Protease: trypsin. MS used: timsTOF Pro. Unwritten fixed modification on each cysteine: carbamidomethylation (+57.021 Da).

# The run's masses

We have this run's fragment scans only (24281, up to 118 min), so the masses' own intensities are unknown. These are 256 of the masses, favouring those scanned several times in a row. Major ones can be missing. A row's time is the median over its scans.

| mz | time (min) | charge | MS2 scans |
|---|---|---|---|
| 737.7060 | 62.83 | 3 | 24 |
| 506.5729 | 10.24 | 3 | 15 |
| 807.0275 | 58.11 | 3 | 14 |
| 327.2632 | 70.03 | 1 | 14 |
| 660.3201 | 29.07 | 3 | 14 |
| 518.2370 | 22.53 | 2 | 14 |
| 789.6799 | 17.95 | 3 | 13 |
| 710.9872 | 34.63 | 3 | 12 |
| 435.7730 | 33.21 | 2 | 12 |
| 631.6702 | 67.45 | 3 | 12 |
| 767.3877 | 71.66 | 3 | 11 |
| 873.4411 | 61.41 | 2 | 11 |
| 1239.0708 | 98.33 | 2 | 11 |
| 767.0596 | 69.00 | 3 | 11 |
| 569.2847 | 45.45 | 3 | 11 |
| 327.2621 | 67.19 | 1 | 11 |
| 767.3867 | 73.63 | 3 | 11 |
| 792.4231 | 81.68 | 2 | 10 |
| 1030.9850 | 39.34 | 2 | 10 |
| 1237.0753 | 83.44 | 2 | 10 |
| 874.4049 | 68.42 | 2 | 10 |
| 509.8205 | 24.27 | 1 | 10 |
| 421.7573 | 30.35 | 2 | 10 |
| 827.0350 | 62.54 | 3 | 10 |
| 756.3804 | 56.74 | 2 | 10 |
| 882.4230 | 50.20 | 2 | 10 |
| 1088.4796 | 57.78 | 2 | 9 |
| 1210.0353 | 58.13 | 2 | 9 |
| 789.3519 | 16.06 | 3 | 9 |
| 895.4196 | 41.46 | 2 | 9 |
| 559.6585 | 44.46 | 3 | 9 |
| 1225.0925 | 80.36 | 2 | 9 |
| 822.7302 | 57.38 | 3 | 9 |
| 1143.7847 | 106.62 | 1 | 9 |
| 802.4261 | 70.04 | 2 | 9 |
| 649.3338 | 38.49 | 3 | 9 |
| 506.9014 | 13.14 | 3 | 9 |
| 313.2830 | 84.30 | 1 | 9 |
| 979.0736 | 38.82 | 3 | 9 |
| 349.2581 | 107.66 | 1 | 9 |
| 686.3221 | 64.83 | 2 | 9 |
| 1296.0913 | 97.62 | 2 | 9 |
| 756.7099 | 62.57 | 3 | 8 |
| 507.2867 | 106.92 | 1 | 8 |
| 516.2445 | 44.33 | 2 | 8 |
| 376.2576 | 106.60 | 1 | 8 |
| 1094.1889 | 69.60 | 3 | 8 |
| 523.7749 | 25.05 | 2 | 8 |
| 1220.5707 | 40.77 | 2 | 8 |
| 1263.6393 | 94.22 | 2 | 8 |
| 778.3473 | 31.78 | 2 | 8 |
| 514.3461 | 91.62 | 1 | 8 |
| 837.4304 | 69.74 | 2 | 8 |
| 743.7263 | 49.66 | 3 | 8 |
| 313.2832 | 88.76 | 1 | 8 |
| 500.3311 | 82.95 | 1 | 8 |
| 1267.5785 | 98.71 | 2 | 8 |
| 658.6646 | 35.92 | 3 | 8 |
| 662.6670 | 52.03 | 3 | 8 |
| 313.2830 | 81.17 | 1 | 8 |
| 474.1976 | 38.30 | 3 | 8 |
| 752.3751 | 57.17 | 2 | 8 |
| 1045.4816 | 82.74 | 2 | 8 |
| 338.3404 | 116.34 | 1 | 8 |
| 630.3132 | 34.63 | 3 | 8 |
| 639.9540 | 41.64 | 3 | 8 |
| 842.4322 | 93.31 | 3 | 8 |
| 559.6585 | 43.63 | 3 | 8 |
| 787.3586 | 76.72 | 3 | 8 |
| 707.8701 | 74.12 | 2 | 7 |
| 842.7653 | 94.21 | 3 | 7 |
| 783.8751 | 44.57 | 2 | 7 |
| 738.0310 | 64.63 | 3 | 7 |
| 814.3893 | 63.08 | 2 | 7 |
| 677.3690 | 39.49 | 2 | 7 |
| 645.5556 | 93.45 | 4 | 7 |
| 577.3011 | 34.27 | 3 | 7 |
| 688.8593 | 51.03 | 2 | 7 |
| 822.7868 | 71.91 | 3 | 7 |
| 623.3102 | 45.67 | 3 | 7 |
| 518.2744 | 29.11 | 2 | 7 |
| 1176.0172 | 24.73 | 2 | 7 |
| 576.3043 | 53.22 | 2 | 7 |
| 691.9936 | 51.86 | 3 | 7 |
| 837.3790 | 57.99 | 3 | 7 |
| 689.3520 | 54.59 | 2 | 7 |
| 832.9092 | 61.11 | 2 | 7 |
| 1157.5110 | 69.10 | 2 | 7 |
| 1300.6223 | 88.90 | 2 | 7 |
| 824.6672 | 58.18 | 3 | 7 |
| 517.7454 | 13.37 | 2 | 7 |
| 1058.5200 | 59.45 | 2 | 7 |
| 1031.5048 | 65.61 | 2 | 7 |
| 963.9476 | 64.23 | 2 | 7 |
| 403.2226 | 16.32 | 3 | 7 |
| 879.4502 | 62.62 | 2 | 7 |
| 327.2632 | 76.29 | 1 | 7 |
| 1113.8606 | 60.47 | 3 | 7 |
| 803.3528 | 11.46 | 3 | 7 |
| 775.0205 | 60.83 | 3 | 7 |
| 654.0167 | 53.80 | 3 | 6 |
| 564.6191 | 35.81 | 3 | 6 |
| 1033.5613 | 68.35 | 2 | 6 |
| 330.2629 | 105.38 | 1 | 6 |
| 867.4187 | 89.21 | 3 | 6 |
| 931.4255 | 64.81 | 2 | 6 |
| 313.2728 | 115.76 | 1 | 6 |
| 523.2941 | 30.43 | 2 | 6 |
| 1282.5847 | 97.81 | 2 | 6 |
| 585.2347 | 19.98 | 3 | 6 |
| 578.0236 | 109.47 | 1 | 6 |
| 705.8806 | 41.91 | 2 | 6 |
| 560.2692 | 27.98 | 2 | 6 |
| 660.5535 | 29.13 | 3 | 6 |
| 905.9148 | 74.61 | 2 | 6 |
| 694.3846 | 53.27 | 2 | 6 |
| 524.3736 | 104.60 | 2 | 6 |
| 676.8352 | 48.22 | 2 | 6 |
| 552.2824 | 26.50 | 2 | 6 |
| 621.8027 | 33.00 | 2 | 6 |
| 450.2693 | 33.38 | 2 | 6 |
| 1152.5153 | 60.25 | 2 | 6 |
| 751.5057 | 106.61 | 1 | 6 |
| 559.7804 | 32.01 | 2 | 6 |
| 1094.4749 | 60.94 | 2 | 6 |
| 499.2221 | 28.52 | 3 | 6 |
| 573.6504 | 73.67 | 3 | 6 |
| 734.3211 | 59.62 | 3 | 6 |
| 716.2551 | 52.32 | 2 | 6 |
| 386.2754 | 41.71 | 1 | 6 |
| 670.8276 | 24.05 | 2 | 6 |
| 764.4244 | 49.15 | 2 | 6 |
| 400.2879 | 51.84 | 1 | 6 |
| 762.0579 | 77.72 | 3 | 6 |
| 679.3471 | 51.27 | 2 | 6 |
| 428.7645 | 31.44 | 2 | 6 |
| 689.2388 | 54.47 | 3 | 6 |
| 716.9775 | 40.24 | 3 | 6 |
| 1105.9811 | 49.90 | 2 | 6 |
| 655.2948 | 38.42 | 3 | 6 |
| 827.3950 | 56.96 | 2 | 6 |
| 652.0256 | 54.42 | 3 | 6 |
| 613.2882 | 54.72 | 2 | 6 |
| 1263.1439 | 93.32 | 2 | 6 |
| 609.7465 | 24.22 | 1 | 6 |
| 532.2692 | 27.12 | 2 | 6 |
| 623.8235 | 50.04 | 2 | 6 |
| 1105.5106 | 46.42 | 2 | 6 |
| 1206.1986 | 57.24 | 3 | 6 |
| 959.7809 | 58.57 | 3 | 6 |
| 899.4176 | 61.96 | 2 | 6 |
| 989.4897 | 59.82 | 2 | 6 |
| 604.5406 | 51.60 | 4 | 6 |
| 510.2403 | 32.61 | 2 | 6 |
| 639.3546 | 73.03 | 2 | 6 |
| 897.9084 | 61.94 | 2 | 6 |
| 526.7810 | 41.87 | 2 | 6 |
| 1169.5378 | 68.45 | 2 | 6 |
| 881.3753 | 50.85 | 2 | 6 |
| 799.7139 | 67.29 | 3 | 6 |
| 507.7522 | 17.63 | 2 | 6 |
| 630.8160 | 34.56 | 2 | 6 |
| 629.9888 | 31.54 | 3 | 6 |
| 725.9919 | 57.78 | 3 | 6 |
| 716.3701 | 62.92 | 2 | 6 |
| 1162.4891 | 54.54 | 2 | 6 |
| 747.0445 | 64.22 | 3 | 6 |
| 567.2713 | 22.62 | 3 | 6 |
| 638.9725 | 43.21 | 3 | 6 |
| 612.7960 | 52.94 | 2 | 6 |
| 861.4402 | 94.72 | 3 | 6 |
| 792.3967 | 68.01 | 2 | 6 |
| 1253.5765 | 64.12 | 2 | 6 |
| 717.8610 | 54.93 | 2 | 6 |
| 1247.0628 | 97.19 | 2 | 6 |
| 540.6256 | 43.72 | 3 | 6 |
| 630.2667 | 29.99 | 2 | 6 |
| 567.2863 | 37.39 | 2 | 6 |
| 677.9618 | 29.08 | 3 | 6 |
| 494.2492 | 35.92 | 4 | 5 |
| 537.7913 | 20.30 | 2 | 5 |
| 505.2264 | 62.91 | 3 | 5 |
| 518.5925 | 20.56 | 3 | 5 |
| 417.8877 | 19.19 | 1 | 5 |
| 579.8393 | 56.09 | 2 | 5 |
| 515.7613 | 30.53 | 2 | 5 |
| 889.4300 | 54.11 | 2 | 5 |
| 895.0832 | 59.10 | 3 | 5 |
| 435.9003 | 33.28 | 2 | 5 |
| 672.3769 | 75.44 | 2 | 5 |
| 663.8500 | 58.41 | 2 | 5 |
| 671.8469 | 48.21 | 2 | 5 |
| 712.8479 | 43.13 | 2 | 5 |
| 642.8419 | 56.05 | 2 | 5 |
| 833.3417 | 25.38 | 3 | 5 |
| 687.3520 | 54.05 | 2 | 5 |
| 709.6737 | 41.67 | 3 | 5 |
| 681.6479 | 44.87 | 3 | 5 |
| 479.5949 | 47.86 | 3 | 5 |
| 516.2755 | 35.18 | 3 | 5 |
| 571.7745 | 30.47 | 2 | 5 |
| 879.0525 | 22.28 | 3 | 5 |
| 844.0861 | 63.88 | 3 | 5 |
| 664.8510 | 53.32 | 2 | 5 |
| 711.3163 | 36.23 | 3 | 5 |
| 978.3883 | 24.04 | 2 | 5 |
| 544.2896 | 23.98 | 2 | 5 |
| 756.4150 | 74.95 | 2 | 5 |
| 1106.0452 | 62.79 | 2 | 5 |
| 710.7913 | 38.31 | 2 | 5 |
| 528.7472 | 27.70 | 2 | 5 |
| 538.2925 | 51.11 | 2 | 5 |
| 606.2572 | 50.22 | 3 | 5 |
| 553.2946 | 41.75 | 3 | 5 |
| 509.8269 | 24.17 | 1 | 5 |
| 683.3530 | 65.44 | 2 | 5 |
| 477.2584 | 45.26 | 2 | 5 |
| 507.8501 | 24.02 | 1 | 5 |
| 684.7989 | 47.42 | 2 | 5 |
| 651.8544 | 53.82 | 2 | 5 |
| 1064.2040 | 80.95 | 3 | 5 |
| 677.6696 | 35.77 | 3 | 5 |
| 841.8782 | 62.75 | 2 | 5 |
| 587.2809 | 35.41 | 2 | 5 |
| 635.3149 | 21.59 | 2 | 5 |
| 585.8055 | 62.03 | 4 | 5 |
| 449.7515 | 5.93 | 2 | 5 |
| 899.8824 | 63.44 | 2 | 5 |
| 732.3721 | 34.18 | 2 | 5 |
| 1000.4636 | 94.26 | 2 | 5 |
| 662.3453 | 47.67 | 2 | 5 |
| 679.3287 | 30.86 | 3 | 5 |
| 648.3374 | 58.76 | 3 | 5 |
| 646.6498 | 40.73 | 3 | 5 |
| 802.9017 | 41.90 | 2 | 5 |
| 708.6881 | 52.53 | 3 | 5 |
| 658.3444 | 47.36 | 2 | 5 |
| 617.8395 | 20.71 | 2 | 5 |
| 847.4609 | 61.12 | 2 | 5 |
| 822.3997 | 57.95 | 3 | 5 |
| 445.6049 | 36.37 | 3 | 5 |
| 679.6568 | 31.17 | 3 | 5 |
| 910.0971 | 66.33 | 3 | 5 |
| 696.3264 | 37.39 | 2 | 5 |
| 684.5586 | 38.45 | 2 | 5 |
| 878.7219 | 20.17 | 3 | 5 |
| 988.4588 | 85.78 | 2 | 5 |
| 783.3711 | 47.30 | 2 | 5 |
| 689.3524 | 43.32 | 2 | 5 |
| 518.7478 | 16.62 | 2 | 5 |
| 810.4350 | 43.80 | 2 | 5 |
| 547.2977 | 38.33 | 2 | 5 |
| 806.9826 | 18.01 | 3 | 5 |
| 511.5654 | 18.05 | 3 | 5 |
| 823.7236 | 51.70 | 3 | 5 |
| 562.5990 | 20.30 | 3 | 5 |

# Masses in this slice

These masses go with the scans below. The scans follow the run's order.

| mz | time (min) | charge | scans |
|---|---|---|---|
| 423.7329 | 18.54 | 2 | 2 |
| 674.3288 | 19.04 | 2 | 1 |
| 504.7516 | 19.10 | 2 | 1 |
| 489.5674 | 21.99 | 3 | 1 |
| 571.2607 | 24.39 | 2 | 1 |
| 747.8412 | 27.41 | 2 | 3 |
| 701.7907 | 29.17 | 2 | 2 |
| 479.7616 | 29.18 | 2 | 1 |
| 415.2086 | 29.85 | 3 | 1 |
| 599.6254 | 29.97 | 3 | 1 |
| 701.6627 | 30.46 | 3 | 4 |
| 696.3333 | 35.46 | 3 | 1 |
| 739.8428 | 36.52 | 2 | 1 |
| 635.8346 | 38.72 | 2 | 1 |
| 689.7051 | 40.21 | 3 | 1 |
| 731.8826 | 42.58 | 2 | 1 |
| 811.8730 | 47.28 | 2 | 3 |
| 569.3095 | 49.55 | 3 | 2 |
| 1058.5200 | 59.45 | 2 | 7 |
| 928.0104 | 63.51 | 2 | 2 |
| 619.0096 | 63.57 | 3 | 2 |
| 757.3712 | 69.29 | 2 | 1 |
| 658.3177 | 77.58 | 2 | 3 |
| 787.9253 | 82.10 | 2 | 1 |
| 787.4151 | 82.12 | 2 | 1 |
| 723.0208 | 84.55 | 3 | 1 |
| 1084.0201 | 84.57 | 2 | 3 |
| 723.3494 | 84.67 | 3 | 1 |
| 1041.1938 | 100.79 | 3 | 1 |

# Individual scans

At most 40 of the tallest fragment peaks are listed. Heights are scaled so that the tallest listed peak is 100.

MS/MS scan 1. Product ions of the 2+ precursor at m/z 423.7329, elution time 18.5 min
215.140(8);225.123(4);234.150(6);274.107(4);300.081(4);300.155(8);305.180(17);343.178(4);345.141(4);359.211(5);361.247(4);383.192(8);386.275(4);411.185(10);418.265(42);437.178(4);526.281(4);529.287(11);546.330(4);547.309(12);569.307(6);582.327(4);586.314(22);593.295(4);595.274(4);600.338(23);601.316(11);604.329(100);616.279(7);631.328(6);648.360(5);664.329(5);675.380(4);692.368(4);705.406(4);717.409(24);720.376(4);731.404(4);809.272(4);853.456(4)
Labelled peaks: no ion series assigned
Leading candidate: unassigned

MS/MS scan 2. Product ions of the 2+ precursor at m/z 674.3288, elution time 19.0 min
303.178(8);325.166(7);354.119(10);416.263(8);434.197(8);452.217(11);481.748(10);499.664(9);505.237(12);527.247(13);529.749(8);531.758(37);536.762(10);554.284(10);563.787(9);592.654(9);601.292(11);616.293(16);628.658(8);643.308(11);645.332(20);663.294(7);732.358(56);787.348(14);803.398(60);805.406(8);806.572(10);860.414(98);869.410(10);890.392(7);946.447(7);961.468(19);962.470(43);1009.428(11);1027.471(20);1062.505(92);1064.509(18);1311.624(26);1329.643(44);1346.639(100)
Labelled peaks: {"303.178": "y2 +QR", "416.263": "y3 +I", "645.332": "y5 +ND", "732.358": "y6 +S", "803.398": "y7 +A", "860.414": "y8 +G", "961.468": "y9 +T", "1062.505": "y10 +T", "531.758": "y10++", "616.293": "b7", "601.292": "y12-NH3++", "527.247": "b6-H2O", "1027.471": "b11-H2O"}
Leading candidate: EGVTTGASNDIQR
Certainty: 0.99
Lower-ranked matches: none close

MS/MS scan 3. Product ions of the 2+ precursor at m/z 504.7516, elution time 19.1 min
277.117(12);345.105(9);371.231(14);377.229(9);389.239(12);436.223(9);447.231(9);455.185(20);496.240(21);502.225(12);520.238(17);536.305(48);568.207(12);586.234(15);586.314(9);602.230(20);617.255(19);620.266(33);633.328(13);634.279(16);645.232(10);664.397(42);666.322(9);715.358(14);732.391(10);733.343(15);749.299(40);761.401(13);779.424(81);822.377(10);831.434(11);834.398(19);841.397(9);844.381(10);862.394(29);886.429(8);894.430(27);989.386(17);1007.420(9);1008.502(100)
Labelled peaks: {"389.239": "y3 +ELK", "536.305": "y4 +F", "664.397": "y5 +K", "779.424": "y6 +D", "345.105": "b3 +DND", "620.266": "b5 +KF", "749.299": "b6 +E", "862.394": "b7 +L", "371.231": "y3-H2O", "455.185": "b4-H2O", "844.381": "b7-H2O", "834.398": "a7", "496.240": "p-NH3++", "1008.502": "p", "277.117": "FE internal", "520.238": "DKFE internal"}
Leading candidate: DNDKFELK
Certainty: 0.99
Lower-ranked matches: none close

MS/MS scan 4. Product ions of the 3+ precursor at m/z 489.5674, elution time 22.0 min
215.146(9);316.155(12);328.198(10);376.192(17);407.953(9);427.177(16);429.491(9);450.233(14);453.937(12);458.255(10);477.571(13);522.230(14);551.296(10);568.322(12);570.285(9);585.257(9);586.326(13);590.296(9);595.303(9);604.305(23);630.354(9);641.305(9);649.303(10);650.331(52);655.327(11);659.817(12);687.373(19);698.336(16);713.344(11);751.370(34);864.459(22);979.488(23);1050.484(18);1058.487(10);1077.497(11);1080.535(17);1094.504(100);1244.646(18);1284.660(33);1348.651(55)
Labelled peaks: {"650.331": "y6", "751.370": "y7 +T", "376.192": "y7++", "864.459": "y8 +L", "979.488": "y9 +D", "1094.504": "y10 +D", "604.305": "y11++ +I", "1077.497": "y10-NH3", "595.303": "y11-H2O++", "1244.646": "y12-CH4SO", "1348.651": "y13-NH3", "585.257": "b6-H2O", "698.336": "b7-H2O"}
Leading candidate: TGTIDDLTGM[+15.9949]KGNK
Certainty: 0.90
Lower-ranked matches: none close

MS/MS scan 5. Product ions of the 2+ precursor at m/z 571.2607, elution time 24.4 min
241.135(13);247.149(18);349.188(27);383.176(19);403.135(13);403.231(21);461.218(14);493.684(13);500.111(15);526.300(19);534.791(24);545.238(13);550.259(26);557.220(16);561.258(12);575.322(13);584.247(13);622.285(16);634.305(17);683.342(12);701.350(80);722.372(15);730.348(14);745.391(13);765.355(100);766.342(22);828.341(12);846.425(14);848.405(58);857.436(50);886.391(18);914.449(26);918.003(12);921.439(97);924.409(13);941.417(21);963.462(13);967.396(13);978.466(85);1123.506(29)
Labelled peaks: {"403.231": "y3 +LDR", "550.259": "y4 +M[+15.9949]", "765.355": "y6 +TN", "383.176": "y6++", "921.439": "y8 +GV", "461.218": "y8++", "978.466": "y9 +G", "967.396": "b9", "701.350": "y6-CH4SO", "846.425": "y7-H2O", "857.436": "y8-CH4SO"}
Leading candidate: YGGVTNM[+15.9949]LDR
Certainty: 0.98
Lower-ranked matches: none close

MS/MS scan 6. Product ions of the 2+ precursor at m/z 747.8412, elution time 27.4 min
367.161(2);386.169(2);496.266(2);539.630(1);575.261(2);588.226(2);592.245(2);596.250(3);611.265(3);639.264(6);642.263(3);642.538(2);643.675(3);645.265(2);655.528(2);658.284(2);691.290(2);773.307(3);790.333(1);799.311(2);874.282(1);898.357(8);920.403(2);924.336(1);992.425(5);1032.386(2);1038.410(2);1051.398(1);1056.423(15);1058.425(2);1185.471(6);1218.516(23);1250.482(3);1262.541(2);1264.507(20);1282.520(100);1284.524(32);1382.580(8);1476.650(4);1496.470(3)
Labelled peaks: {"639.264": "y5", "898.357": "y7 +CV", "1056.423": "y9 +GT", "1185.471": "y10 +E", "1282.520": "y11 +P", "691.290": "y12++ +V", "496.266": "b5", "575.261": "y5-CH4SO", "992.425": "y9-CH4SO", "1038.410": "y9-H2O", "1218.516": "y11-CH4SO", "1264.507": "y11-H2O"}
Leading candidate: LVPEGTCVEM[+15.9949]ESK
Certainty: 0.99
Lower-ranked matches: none close

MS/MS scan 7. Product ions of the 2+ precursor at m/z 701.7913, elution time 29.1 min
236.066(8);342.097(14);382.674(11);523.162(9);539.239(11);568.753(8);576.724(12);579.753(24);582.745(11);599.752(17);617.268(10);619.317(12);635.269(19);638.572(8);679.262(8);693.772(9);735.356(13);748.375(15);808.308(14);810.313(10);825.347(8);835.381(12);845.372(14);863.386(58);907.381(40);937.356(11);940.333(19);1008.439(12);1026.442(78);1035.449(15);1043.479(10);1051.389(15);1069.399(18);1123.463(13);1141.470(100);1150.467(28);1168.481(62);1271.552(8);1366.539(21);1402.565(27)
Labelled peaks: {"1069.399": "y8", "1168.481": "y9 +V", "619.317": "b5", "863.386": "b7 +DE", "1026.442": "b8 +Y", "1141.470": "b9 +D", "635.269": "b10++ +Q", "523.162": "y4-NH3", "1051.389": "y8-H2O", "1150.467": "y9-H2O", "845.372": "b7-H2O", "1008.439": "b8-H2O", "1123.463": "b9-H2O", "1402.565": "p"}
Leading candidate: SFVERDEYDQD
Certainty: 0.99
Lower-ranked matches: none close

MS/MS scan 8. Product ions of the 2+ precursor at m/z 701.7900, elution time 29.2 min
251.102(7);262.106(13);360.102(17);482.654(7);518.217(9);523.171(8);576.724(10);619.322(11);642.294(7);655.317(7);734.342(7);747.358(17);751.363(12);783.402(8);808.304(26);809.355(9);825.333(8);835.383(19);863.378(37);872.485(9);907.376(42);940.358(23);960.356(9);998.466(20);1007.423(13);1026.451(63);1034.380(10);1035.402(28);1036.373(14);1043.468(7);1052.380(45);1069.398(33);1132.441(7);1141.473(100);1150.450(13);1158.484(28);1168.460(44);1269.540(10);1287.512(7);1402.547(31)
The same precursor as scan 7 and at about the same time. Recurring here: scan 7's b5, b7, b8, b9, y8 and y9.
Labelled peaks: {"262.106": "y2 +QD", "940.358": "y7", "1069.398": "y8 +E", "1168.460": "y9 +V", "619.322": "b5", "734.342": "b6 +D", "863.378": "b7 +E", "1026.451": "b8 +Y", "1141.473": "b9 +D", "1269.540": "b10 +Q", "360.102": "y3-NH3", "523.171": "y4-NH3", "1052.380": "y8-NH3", "1150.450": "y9-H2O"}
Leading candidate: SFVERDEYDQD
Certainty: 0.99
Lower-ranked matches: none close

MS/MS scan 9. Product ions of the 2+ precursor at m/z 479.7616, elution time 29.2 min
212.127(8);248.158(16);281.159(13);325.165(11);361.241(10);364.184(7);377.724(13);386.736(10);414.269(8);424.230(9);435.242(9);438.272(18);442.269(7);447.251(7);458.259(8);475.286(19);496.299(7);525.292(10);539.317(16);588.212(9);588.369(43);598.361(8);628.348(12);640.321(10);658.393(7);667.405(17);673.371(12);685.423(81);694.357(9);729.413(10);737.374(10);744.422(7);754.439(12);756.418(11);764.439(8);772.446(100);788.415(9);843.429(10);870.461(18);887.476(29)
Labelled peaks: {"248.158": "y2 +TK", "361.241": "y3 +L", "475.286": "y4 +N", "588.369": "y5 +I", "685.423": "y6 +P", "772.446": "y7 +S", "386.736": "y7++", "887.476": "y8 +D", "458.259": "y4-NH3", "667.405": "y6-H2O", "754.439": "y7-H2O", "377.724": "y7-H2O++", "870.461": "y8-NH3", "435.242": "y8-H2O++", "539.317": "PINLT internal"}
Leading candidate: ADSPINLTK
Certainty: 0.99
Lower-ranked matches: none close

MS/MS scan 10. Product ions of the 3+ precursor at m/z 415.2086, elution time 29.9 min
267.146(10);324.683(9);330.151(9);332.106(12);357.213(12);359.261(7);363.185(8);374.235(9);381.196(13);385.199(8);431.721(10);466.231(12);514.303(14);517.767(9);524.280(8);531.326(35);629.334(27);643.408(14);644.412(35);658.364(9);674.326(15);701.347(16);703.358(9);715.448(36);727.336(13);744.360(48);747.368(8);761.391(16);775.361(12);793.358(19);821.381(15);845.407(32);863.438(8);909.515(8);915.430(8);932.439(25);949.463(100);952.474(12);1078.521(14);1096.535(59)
Labelled peaks: {"531.326": "y4", "761.391": "y6 +DD", "381.196": "y6++", "431.721": "y7++ +T", "949.463": "y8 +S", "1096.535": "y9 +F", "514.303": "y4-NH3", "629.334": "y5-NH3", "744.360": "y6-NH3", "845.407": "y7-NH3", "932.439": "y8-NH3", "466.231": "y8-H2O++", "1078.521": "y9-H2O", "267.146": "a2", "332.106": "TDD internal"}
Leading candidate: FFSTDDVRTR
Certainty: 0.99
Lower-ranked matches: none close

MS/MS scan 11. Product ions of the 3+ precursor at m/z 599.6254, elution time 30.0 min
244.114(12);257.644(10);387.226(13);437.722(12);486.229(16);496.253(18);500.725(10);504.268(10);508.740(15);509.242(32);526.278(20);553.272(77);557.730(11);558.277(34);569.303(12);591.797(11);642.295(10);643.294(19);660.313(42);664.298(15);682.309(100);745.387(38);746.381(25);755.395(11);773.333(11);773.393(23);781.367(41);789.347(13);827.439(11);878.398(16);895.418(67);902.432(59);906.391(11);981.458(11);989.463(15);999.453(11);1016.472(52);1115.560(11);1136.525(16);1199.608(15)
Labelled peaks: {"496.253": "y4", "553.272": "y5 +G", "682.309": "y6 +E", "781.367": "y7 +V", "895.418": "y8 +N", "660.313": "b5", "773.393": "b6 +L", "902.432": "b7 +E", "1016.472": "b8 +N", "508.740": "b8++", "1115.560": "b9 +V", "558.277": "b9++", "664.298": "y6-H2O", "878.398": "y8-NH3", "642.295": "b5-H2O", "643.294": "b5-NH3", "755.395": "b6-H2O", "999.453": "b8-NH3"}
Leading candidate: IRNEM[+15.9949]LENVEGGYTR
Certainty: 0.99
Lower-ranked matches: none close

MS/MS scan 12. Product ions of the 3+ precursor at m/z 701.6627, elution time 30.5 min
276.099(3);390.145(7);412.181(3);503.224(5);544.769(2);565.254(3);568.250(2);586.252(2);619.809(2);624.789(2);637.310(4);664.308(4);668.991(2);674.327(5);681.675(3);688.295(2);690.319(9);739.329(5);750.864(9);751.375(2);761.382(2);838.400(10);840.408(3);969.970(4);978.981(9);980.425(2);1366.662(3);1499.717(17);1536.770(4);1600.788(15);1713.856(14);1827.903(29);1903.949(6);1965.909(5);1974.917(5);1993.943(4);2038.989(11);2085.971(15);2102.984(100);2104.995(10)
Labelled peaks: {"739.329": "y6", "838.400": "y7 +V", "544.769": "y9++ +HL", "637.310": "y11++ +GQ", "1499.717": "y13 +PE", "1600.788": "y14 +T", "1713.856": "y15 +L", "1827.903": "y16 +N", "276.099": "b2 +M[+15.9949]Q", "390.145": "b3 +N", "503.224": "b4 +L", "1536.770": "y14-CH4SO", "969.970": "y17-NH3++", "586.252": "b5-H2O", "568.250": "b10-NH3++", "624.789": "b11-NH3++", "674.327": "b12-NH3++", "2102.984": "p", "412.181": "PEGQ internal"}
Leading candidate: M[+15.9949]QNLTPEGQHLVTTM[+15.9949]SQR
Certainty: 0.90
Lower-ranked matches: none close

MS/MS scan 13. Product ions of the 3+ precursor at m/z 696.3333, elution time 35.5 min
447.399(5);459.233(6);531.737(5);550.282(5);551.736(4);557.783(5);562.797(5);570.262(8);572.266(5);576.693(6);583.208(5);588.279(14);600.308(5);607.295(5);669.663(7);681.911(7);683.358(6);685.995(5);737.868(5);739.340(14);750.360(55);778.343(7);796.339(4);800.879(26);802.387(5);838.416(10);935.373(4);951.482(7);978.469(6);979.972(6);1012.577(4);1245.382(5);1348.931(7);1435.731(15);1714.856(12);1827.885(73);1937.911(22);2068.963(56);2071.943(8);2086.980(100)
Relative to scan 12, the neutral mass is about 15.99 Da lighter. Recurring here: scan 12's y6, y7 and y16.
Labelled peaks: {"739.340": "y6", "838.416": "y7 +V", "951.482": "y8 +L", "750.360": "y13++", "800.879": "y14++ +T", "1827.885": "y16 +NL", "978.469": "y17++ +Q", "588.279": "b5", "1937.911": "y17-H2O", "570.262": "b5-H2O", "2086.980": "p"}
Leading candidate: MQNLTPEGQHLVTTM[+15.9949]SQR
Certainty: 0.90
Lower-ranked matches: none close

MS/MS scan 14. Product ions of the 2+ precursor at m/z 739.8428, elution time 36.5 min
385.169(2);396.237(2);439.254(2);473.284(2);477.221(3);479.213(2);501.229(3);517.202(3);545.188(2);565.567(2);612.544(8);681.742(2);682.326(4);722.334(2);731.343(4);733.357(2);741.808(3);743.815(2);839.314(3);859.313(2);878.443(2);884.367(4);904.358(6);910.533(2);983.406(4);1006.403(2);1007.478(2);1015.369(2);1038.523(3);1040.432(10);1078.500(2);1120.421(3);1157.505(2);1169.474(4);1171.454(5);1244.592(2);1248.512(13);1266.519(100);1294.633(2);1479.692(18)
Against scan 6, this peptide measures about 16.00 Da lighter. Moved by the same mass: that scan's y9 to 1040.432, y10 to 1169.474, y11 to 1266.519.
Labelled peaks: {"722.334": "y6", "983.406": "y8 +TC", "1040.432": "y9 +G", "1169.474": "y10 +E", "1266.519": "y11 +P", "439.254": "b4", "1248.512": "y11-H2O", "385.169": "PEGT internal"}
Leading candidate: LVPEGTCVEMESK
Certainty: 0.90
Lower-ranked matches: none close

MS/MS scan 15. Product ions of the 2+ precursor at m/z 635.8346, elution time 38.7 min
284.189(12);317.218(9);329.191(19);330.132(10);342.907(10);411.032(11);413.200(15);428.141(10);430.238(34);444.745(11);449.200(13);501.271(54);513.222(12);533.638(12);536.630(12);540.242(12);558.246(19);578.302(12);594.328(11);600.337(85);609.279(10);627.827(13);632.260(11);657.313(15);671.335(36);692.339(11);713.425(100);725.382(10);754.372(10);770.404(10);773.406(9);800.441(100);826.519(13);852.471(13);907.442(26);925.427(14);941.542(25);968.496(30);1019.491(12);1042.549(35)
Labelled peaks: {"329.191": "y3 +PGR", "430.238": "y4 +T", "501.271": "y5 +A", "600.337": "y6 +V", "713.425": "y7 +L", "826.519": "y8 +I", "941.542": "y9 +D", "558.246": "b6", "671.335": "b7 +L", "770.404": "b8 +V", "428.141": "b5-NH3", "540.242": "b6-H2O"}
Leading candidate: GGNTDILVATPGR
Certainty: 0.99
Lower-ranked matches: none close

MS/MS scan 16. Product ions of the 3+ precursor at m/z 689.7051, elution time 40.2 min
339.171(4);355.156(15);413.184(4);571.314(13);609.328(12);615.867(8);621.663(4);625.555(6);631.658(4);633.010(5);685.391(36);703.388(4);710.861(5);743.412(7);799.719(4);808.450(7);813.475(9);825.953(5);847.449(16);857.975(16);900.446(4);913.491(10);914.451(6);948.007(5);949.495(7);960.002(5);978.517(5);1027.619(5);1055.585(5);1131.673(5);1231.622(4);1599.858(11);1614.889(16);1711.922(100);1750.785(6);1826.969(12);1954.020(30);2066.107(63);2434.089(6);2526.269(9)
Labelled peaks: {"685.391": "y6", "813.475": "y7 +K", "1027.619": "y9 +TL", "743.412": "y13++", "1614.889": "y14 +E", "1711.922": "y15 +P", "913.491": "y16++ +N", "609.328": "y16+++", "1954.020": "y18 +GA", "571.314": "y5-NH3", "847.449": "y15-H2O++", "339.171": "b4-NH3", "355.156": "PEQ internal"}
Leading candidate: IGANPEQQTTTLKPNSVIR
Certainty: 0.90
Lower-ranked matches: none close

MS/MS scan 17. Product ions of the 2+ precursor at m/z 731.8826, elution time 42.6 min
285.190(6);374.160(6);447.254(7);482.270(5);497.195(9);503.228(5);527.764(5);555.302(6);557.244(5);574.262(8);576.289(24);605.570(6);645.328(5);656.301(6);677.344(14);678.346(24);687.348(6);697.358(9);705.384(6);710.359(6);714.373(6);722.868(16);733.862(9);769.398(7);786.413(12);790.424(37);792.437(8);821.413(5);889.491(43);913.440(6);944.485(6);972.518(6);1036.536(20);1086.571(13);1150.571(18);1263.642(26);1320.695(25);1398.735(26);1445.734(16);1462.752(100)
Labelled peaks: {"447.254": "y5", "576.289": "y6 +E", "677.344": "y7 +T", "790.424": "y8 +I", "889.491": "y9 +V", "1036.536": "y10 +M[+15.9949]", "1150.571": "y11 +N", "1263.642": "y12 +L", "1320.695": "y13 +G", "574.262": "b6", "786.413": "b8 +VI", "1086.571": "y11-CH4SO", "687.348": "y14-H2O++", "557.244": "b6-NH3", "656.301": "b7-NH3", "769.398": "b8-NH3", "722.868": "p-H2O++", "1462.752": "p"}
Leading candidate: AAGLNM[+15.9949]VITETGAAK
Certainty: 0.99
Lower-ranked matches: none close

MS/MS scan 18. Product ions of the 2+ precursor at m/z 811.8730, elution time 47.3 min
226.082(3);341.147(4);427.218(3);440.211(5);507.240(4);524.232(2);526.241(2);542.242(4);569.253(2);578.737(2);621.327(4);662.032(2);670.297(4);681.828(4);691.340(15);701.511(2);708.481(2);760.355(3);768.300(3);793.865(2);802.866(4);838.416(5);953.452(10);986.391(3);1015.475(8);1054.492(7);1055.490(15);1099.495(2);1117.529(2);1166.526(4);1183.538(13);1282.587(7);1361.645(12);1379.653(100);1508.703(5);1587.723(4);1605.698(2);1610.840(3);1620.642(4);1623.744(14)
Labelled peaks: {"507.240": "y5", "838.416": "y8 +FAI", "953.452": "y9 +D", "1054.492": "y10 +T", "1183.538": "y11 +E", "1282.587": "y12 +V", "1379.653": "y13 +P", "1508.703": "y14 +E", "341.147": "b3 +NEP", "440.211": "b4 +V", "569.253": "b5 +E", "670.297": "b6 +T", "1166.526": "y11-NH3", "1361.645": "y13-H2O", "681.828": "y13-NH3++", "226.082": "b2-H2O", "768.300": "b7-NH3", "986.391": "b9-NH3", "1099.495": "b10-NH3", "802.866": "p-H2O++", "427.218": "PVET internal", "542.242": "PVETD internal"}
Leading candidate: NEPVETDFAIGSESK
Certainty: 0.99
Lower-ranked matches: none close

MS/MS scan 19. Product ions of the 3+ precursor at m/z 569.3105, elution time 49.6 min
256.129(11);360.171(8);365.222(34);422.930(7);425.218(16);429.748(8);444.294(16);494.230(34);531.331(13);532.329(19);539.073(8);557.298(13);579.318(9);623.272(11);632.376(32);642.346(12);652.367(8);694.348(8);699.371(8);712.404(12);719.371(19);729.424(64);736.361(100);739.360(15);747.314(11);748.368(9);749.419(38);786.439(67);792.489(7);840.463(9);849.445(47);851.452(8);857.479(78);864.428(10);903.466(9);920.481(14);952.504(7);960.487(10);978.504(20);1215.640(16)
Labelled peaks: {"444.294": "y4", "531.331": "y5 +S", "632.376": "y6 +T", "729.424": "y7 +P", "365.222": "y7++", "786.439": "y8 +G", "857.479": "y9 +A", "494.230": "b4", "736.361": "b6 +LE", "849.445": "b7 +I", "920.481": "b8 +A", "712.404": "y7-NH3", "840.463": "y9-NH3", "360.171": "b6-NH3++", "903.466": "b8-NH3", "960.487": "b9-NH3", "256.129": "GPT internal"}
Leading candidate: IHNELEIAGPTSGIVR
Certainty: 0.99
Lower-ranked matches: none close

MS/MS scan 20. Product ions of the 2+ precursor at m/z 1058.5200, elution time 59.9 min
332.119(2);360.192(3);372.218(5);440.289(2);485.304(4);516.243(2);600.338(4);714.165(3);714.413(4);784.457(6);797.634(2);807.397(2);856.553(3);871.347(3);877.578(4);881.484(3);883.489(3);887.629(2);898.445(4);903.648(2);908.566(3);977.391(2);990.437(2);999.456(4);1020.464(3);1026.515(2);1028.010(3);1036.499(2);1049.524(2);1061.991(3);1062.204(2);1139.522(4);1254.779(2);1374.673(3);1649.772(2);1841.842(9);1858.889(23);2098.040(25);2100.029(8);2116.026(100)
Labelled peaks: {"372.218": "y3 +PQK", "485.304": "y4 +L", "600.338": "y5 +D", "784.457": "y7 +AI", "1858.889": "y16", "990.437": "b9", "1841.842": "b17", "1026.515": "p-CH4SO++", "1049.524": "p-H2O++", "2116.026": "p"}
Leading candidate: VGTPLM[+15.9949]QCSQDVAIDLPQK
Certainty: 0.90
Lower-ranked matches: none close

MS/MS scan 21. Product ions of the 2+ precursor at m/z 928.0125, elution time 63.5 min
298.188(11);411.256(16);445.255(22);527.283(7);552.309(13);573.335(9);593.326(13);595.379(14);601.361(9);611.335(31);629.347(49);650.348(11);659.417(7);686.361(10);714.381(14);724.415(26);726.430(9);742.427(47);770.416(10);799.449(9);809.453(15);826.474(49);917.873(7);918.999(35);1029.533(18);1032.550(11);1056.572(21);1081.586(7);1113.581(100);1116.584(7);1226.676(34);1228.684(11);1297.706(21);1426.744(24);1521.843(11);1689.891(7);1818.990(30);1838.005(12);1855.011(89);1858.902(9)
Labelled peaks: {"573.335": "y5", "826.474": "y8 +PVG", "1056.572": "y10 +ET", "1113.581": "y11 +G", "1226.676": "y12 +I", "1297.706": "y13 +A", "1426.744": "y14 +E", "770.416": "y15++ +I", "629.347": "b6", "742.427": "b7 +I", "799.449": "b8 +G", "1029.533": "b10 +ET", "809.453": "y8-NH3", "411.256": "b4-H2O", "611.335": "b6-H2O", "724.415": "b7-H2O", "918.999": "p-H2O++", "1855.011": "p", "552.309": "PVGQAV internal"}
Leading candidate: ITTIEAIGETPVGQAVQK
Certainty: 0.90
Lower-ranked matches: none close

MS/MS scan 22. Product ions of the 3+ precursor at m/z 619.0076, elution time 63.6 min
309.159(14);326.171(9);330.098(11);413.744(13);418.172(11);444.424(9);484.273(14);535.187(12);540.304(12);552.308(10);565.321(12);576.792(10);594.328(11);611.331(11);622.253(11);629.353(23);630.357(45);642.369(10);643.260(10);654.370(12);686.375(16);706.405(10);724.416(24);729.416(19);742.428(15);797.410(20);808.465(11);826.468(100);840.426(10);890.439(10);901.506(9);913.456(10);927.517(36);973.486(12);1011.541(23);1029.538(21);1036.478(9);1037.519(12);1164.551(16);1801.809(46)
Same neutral mass as scan 21, in a different charge state and at about the same time. Shared peaks include scan 21's b6, b7, b10 and y8.
Labelled peaks: {"630.357": "y6", "729.416": "y7 +V", "826.468": "y8 +P", "413.744": "y8++", "927.517": "y9 +T", "629.353": "b6", "742.428": "b7 +I", "1029.538": "b10 +GET", "540.304": "b5-H2O", "611.331": "b6-H2O", "724.416": "b7-H2O", "1011.541": "b10-H2O", "552.308": "PVGQAV internal"}
Leading candidate: ITTIEAIGETPVGQAVQK
Certainty: 0.90
Lower-ranked matches: none close

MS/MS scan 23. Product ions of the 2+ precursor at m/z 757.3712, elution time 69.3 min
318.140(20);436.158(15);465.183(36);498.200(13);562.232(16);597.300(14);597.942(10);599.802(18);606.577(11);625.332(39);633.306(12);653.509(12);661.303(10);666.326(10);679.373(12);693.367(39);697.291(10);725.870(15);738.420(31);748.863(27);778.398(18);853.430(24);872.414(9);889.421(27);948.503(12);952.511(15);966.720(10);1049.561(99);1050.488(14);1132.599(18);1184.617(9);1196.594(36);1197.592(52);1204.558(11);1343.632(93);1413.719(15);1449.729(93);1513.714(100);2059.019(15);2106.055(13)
Labelled peaks: {"625.332": "y5", "738.420": "y6 +L", "853.430": "y7 +D", "952.511": "y8 +V", "1049.561": "y9 +P", "1196.594": "y10 +M[+15.9949]", "1343.632": "y11 +M[+15.9949]", "465.183": "b4", "562.232": "b5 +P", "661.303": "b6 +V", "889.421": "b8 +DL", "1204.558": "b11 +PAF", "1132.599": "y10-CH4SO", "597.300": "b6-CH4SO", "633.306": "a6", "748.863": "p-NH3++", "1197.592": "y10 isotope"}
Leading candidate: GLM[+15.9949]M[+15.9949]PVDLPAFYK
Certainty: 0.99
Lower-ranked matches: none close

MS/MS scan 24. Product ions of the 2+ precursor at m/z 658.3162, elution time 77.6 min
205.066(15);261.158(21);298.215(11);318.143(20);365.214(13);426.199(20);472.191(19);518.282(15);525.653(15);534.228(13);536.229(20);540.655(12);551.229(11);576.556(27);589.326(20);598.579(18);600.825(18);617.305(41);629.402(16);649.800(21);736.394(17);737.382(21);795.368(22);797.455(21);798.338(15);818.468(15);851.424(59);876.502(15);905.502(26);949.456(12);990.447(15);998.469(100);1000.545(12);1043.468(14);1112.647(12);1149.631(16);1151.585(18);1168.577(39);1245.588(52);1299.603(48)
Labelled peaks: {"518.282": "y5", "589.326": "y6 +A", "736.394": "y7 +F", "851.424": "y8 +D", "998.469": "y9 +F", "1168.577": "y11 +GL", "205.066": "b2 +M[+15.9949]G", "318.143": "b3 +L", "798.338": "b7", "1151.585": "y11-NH3", "649.800": "p-NH3++"}
Leading candidate: M[+15.9949]GLFDFASNLGK
Certainty: 0.99
Lower-ranked matches: none close

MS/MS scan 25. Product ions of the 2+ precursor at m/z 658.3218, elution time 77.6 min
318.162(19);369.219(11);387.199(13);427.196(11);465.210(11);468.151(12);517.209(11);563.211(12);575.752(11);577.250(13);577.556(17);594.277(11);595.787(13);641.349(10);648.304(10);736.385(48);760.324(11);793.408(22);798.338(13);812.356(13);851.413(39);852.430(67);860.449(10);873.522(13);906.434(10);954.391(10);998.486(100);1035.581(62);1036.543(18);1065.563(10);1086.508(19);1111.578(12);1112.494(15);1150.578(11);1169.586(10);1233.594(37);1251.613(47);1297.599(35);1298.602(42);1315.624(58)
The same precursor as scan 24 and at about the same time. The peaks in common include scan 24's b7, y7, y8 and y9.
Labelled peaks: {"736.385": "y7", "851.413": "y8 +D", "998.486": "y9 +F", "465.210": "b4", "798.338": "b7 +DFA", "1112.494": "b10 +SNL", "1150.578": "y11-H2O", "1315.624": "p"}
Leading candidate: M[+15.9949]GLFDFASNLGK
Certainty: 0.99
Lower-ranked matches: none close

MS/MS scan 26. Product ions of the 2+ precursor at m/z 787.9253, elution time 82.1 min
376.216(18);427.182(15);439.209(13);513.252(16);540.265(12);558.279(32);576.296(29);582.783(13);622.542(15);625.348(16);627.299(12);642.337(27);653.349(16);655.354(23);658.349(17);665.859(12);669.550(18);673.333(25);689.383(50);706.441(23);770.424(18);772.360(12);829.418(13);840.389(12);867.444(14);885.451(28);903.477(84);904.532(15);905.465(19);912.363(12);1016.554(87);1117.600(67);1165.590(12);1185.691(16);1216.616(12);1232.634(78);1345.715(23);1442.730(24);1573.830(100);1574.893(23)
Labelled peaks: {"376.216": "y4", "576.296": "y6 +EA", "689.383": "y7 +L", "903.477": "y9 +DV", "1016.554": "y10 +L", "1117.600": "y11 +T", "1232.634": "y12 +D", "1345.715": "y13 +I", "558.279": "b5", "885.451": "b8 +LDV", "1442.730": "y14-H2O", "540.265": "b5-H2O", "653.349": "b6-H2O", "867.444": "b8-H2O", "1573.830": "p"}
Leading candidate: LDIDTLDVLEAAGTK as its M+1 isotope
Certainty: 0.99
Lower-ranked matches: none close

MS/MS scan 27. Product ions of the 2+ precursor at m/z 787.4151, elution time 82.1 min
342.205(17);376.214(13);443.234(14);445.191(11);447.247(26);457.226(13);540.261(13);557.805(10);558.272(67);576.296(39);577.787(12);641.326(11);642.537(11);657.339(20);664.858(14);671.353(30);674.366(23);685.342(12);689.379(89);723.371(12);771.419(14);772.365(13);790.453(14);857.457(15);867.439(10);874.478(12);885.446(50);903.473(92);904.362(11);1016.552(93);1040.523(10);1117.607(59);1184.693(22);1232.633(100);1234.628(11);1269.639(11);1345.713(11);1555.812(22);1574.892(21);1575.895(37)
Labelled peaks: {"376.214": "y4", "447.247": "y5 +A", "576.296": "y6 +E", "689.379": "y7 +L", "903.473": "y9 +DV", "1016.552": "y10 +L", "1117.607": "y11 +T", "1232.633": "y12 +D", "1345.713": "y13 +I", "342.205": "b3 +LDI", "457.226": "b4 +D", "558.272": "b5 +T", "671.353": "b6 +L", "885.446": "b8 +DV", "1269.639": "b12", "771.419": "y8-NH3", "443.234": "y9-H2O++", "664.858": "y13-NH3++", "540.261": "b5-H2O", "867.439": "b8-H2O", "857.457": "a8", "445.191": "DIDT internal"}
Leading candidate: LDIDTLDVLEAAGTK
Certainty: 0.99
Lower-ranked matches: none close

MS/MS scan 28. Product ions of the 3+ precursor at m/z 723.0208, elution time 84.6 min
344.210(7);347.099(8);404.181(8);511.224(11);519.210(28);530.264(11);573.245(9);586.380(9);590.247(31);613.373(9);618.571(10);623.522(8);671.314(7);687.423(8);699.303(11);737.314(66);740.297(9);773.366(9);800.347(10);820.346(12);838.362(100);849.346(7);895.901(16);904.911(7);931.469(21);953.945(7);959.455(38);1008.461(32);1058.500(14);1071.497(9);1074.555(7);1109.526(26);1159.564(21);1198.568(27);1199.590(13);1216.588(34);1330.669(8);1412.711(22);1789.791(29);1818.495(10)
Labelled peaks: {"404.181": "y3 +DNR", "519.210": "y4 +D", "590.247": "y5 +A", "737.314": "y6 +F", "838.362": "y7 +T", "1008.461": "y9 +GL", "1109.526": "y10 +T", "953.945": "y18++", "613.373": "b6", "959.455": "b9 +GCE", "1159.564": "b11 +VT", "1216.588": "b12 +G", "820.346": "y7-H2O", "1789.791": "y17-H2O", "895.901": "y17-NH3++", "1198.568": "b12-H2O", "1412.711": "b14-H2O", "347.099": "GCE internal"}
Leading candidate: FLVGPVGCEVTGLTFADDNR
Certainty: 0.99
Lower-ranked matches: none close

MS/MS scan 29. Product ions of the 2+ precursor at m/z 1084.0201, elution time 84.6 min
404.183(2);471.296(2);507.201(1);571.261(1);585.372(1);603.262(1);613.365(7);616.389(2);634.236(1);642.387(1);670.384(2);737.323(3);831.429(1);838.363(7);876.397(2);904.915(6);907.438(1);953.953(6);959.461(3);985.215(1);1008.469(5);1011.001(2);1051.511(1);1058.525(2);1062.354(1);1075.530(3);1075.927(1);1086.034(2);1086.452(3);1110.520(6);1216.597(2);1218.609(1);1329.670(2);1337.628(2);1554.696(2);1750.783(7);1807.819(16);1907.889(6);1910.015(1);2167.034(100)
The same neutral mass as scan 28, in a different charge state and at about the same time. Recurring here: that scan's b6, b9, b12, y3, y6, y7, y9 and y18++.
Labelled peaks: {"404.183": "y3 +DNR", "737.323": "y6 +FAD", "838.363": "y7 +T", "1008.469": "y9 +GL", "1337.628": "y12 +EVT", "1554.696": "y14 +GC", "1750.783": "y16 +PV", "1807.819": "y17 +G", "953.953": "y18++ +V", "613.365": "b6", "670.384": "b7 +G", "959.461": "b9 +CE", "1058.525": "b10 +V", "1216.597": "b12 +TG", "1329.670": "b13 +L", "585.372": "a6", "1075.530": "p-NH3++", "2167.034": "p"}
Leading candidate: FLVGPVGCEVTGLTFADDNR
Certainty: 0.99
Lower-ranked matches: none close

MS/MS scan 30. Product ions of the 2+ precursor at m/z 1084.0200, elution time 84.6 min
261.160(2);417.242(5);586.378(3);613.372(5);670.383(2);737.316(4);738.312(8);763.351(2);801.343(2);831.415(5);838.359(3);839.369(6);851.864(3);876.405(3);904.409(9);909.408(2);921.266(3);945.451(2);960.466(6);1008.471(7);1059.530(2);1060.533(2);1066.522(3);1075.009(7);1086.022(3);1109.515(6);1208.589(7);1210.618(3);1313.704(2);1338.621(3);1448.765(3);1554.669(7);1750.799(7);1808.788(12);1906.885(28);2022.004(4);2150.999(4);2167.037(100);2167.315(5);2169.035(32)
Same precursor as scan 29 and at about the same time. Shared peaks include that scan's b6, b7, y6, y7, y9, y14 and y16.
Labelled peaks: {"737.316": "y6", "838.359": "y7 +T", "1008.471": "y9 +GL", "1109.515": "y10 +T", "1208.589": "y11 +V", "1554.669": "y14 +GCE", "1750.799": "y16 +PV", "904.409": "y17++ +G", "1906.885": "y18 +V", "261.160": "b2 +FL", "417.242": "b4 +VG", "613.372": "b6 +PV", "670.383": "b7 +G", "945.451": "y18-NH3++", "1075.009": "p-H2O++", "2167.037": "p"}
Leading candidate: FLVGPVGCEVTGLTFADDNR
Certainty: 0.99
Lower-ranked matches: none close

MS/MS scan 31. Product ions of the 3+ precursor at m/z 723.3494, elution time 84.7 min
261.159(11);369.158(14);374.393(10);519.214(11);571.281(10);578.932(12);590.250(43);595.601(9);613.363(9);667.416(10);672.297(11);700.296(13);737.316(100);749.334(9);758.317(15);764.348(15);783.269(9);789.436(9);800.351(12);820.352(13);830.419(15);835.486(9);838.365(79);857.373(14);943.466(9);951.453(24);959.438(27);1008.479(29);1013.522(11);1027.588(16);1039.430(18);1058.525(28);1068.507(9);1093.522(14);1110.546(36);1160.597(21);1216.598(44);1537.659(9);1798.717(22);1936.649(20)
Labelled peaks: {"519.214": "y4", "590.250": "y5 +A", "737.316": "y6 +F", "369.158": "y6++", "838.365": "y7 +T", "951.453": "y8 +L", "1008.479": "y9 +G", "749.334": "y13++", "261.159": "b2 +FL", "613.363": "b6", "830.419": "b8 +GC", "1058.525": "b10 +EV", "1216.598": "b12 +TG", "820.352": "y7-H2O", "1537.659": "y14-NH3"}
Leading candidate: FLVGPVGCEVTGLTFADDNR as its M+1 isotope
Certainty: 0.99
Lower-ranked matches: none close

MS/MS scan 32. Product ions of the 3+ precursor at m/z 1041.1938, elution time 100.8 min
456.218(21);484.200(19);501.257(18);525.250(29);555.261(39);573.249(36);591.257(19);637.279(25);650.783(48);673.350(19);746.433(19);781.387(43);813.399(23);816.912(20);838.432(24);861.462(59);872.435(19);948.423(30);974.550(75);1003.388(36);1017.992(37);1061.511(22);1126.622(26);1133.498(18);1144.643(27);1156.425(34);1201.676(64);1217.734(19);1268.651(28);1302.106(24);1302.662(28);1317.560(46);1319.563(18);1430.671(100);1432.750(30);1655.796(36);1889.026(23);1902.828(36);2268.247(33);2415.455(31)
Labelled peaks: {"746.433": "y7", "861.462": "y8 +D", "974.550": "y9 +L", "1144.643": "y11 +GL", "1201.676": "y12 +G", "591.257": "b6", "948.423": "b9 +TQQ", "1133.498": "b11 +NA", "1126.622": "y11-H2O", "573.249": "b6-H2O", "1317.560": "b13-H2O", "1430.671": "b14-H2O"}
Leading candidate: TDTTTATQQNATTLLEETGGLLDQVISATK
Certainty: 0.90
Lower-ranked matches: none close

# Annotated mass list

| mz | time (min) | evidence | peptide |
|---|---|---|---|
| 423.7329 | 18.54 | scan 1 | unknown |
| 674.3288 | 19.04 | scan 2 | EGVTTGASNDIQR |
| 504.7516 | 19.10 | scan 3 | DNDKFELK |
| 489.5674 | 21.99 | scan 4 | TGTIDDLTGM[+15.9949]KGNK |
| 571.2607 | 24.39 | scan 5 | YGGVTNM[+15.9949]LDR |
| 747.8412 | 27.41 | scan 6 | LVPEGTCVEM[+15.9949]ESK |
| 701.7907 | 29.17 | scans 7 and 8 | SFVERDEYDQD |
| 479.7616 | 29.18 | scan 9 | ADSPINLTK |
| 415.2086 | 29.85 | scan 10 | FFSTDDVRTR |
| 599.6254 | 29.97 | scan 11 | IRNEM[+15.9949]LENVEGGYTR |
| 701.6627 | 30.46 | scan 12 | M[+15.9949]QNLTPEGQHLVTTM[+15.9949]SQR |
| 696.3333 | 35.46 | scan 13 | MQNLTPEGQHLVTTM[+15.9949]SQR |
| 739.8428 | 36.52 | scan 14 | LVPEGTCVEMESK |
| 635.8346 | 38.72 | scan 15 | GGNTDILVATPGR |
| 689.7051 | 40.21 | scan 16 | IGANPEQQTTTLKPNSVIR |
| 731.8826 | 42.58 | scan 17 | AAGLNM[+15.9949]VITETGAAK |
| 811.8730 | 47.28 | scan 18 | NEPVETDFAIGSESK |
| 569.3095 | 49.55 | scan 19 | IHNELEIAGPTSGIVR |
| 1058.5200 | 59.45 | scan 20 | VGTPLM[+15.9949]QCSQDVAIDLPQK |
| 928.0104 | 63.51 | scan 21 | ITTIEAIGETPVGQAVQK |
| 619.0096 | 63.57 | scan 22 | ITTIEAIGETPVGQAVQK |
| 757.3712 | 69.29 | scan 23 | GLM[+15.9949]M[+15.9949]PVDLPAFYK |
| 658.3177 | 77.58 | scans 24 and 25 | M[+15.9949]GLFDFASNLGK |
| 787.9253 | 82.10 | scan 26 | LDIDTLDVLEAAGTK as its M+1 isotope |
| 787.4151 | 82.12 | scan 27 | LDIDTLDVLEAAGTK |
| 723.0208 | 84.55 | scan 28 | FLVGPVGCEVTGLTFADDNR |
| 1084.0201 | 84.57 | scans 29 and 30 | FLVGPVGCEVTGLTFADDNR |
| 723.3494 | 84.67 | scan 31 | FLVGPVGCEVTGLTFADDNR as its M+1 isotope |
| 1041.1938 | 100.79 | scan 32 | TDTTTATQQNATTLLEETGGLLDQVISATK |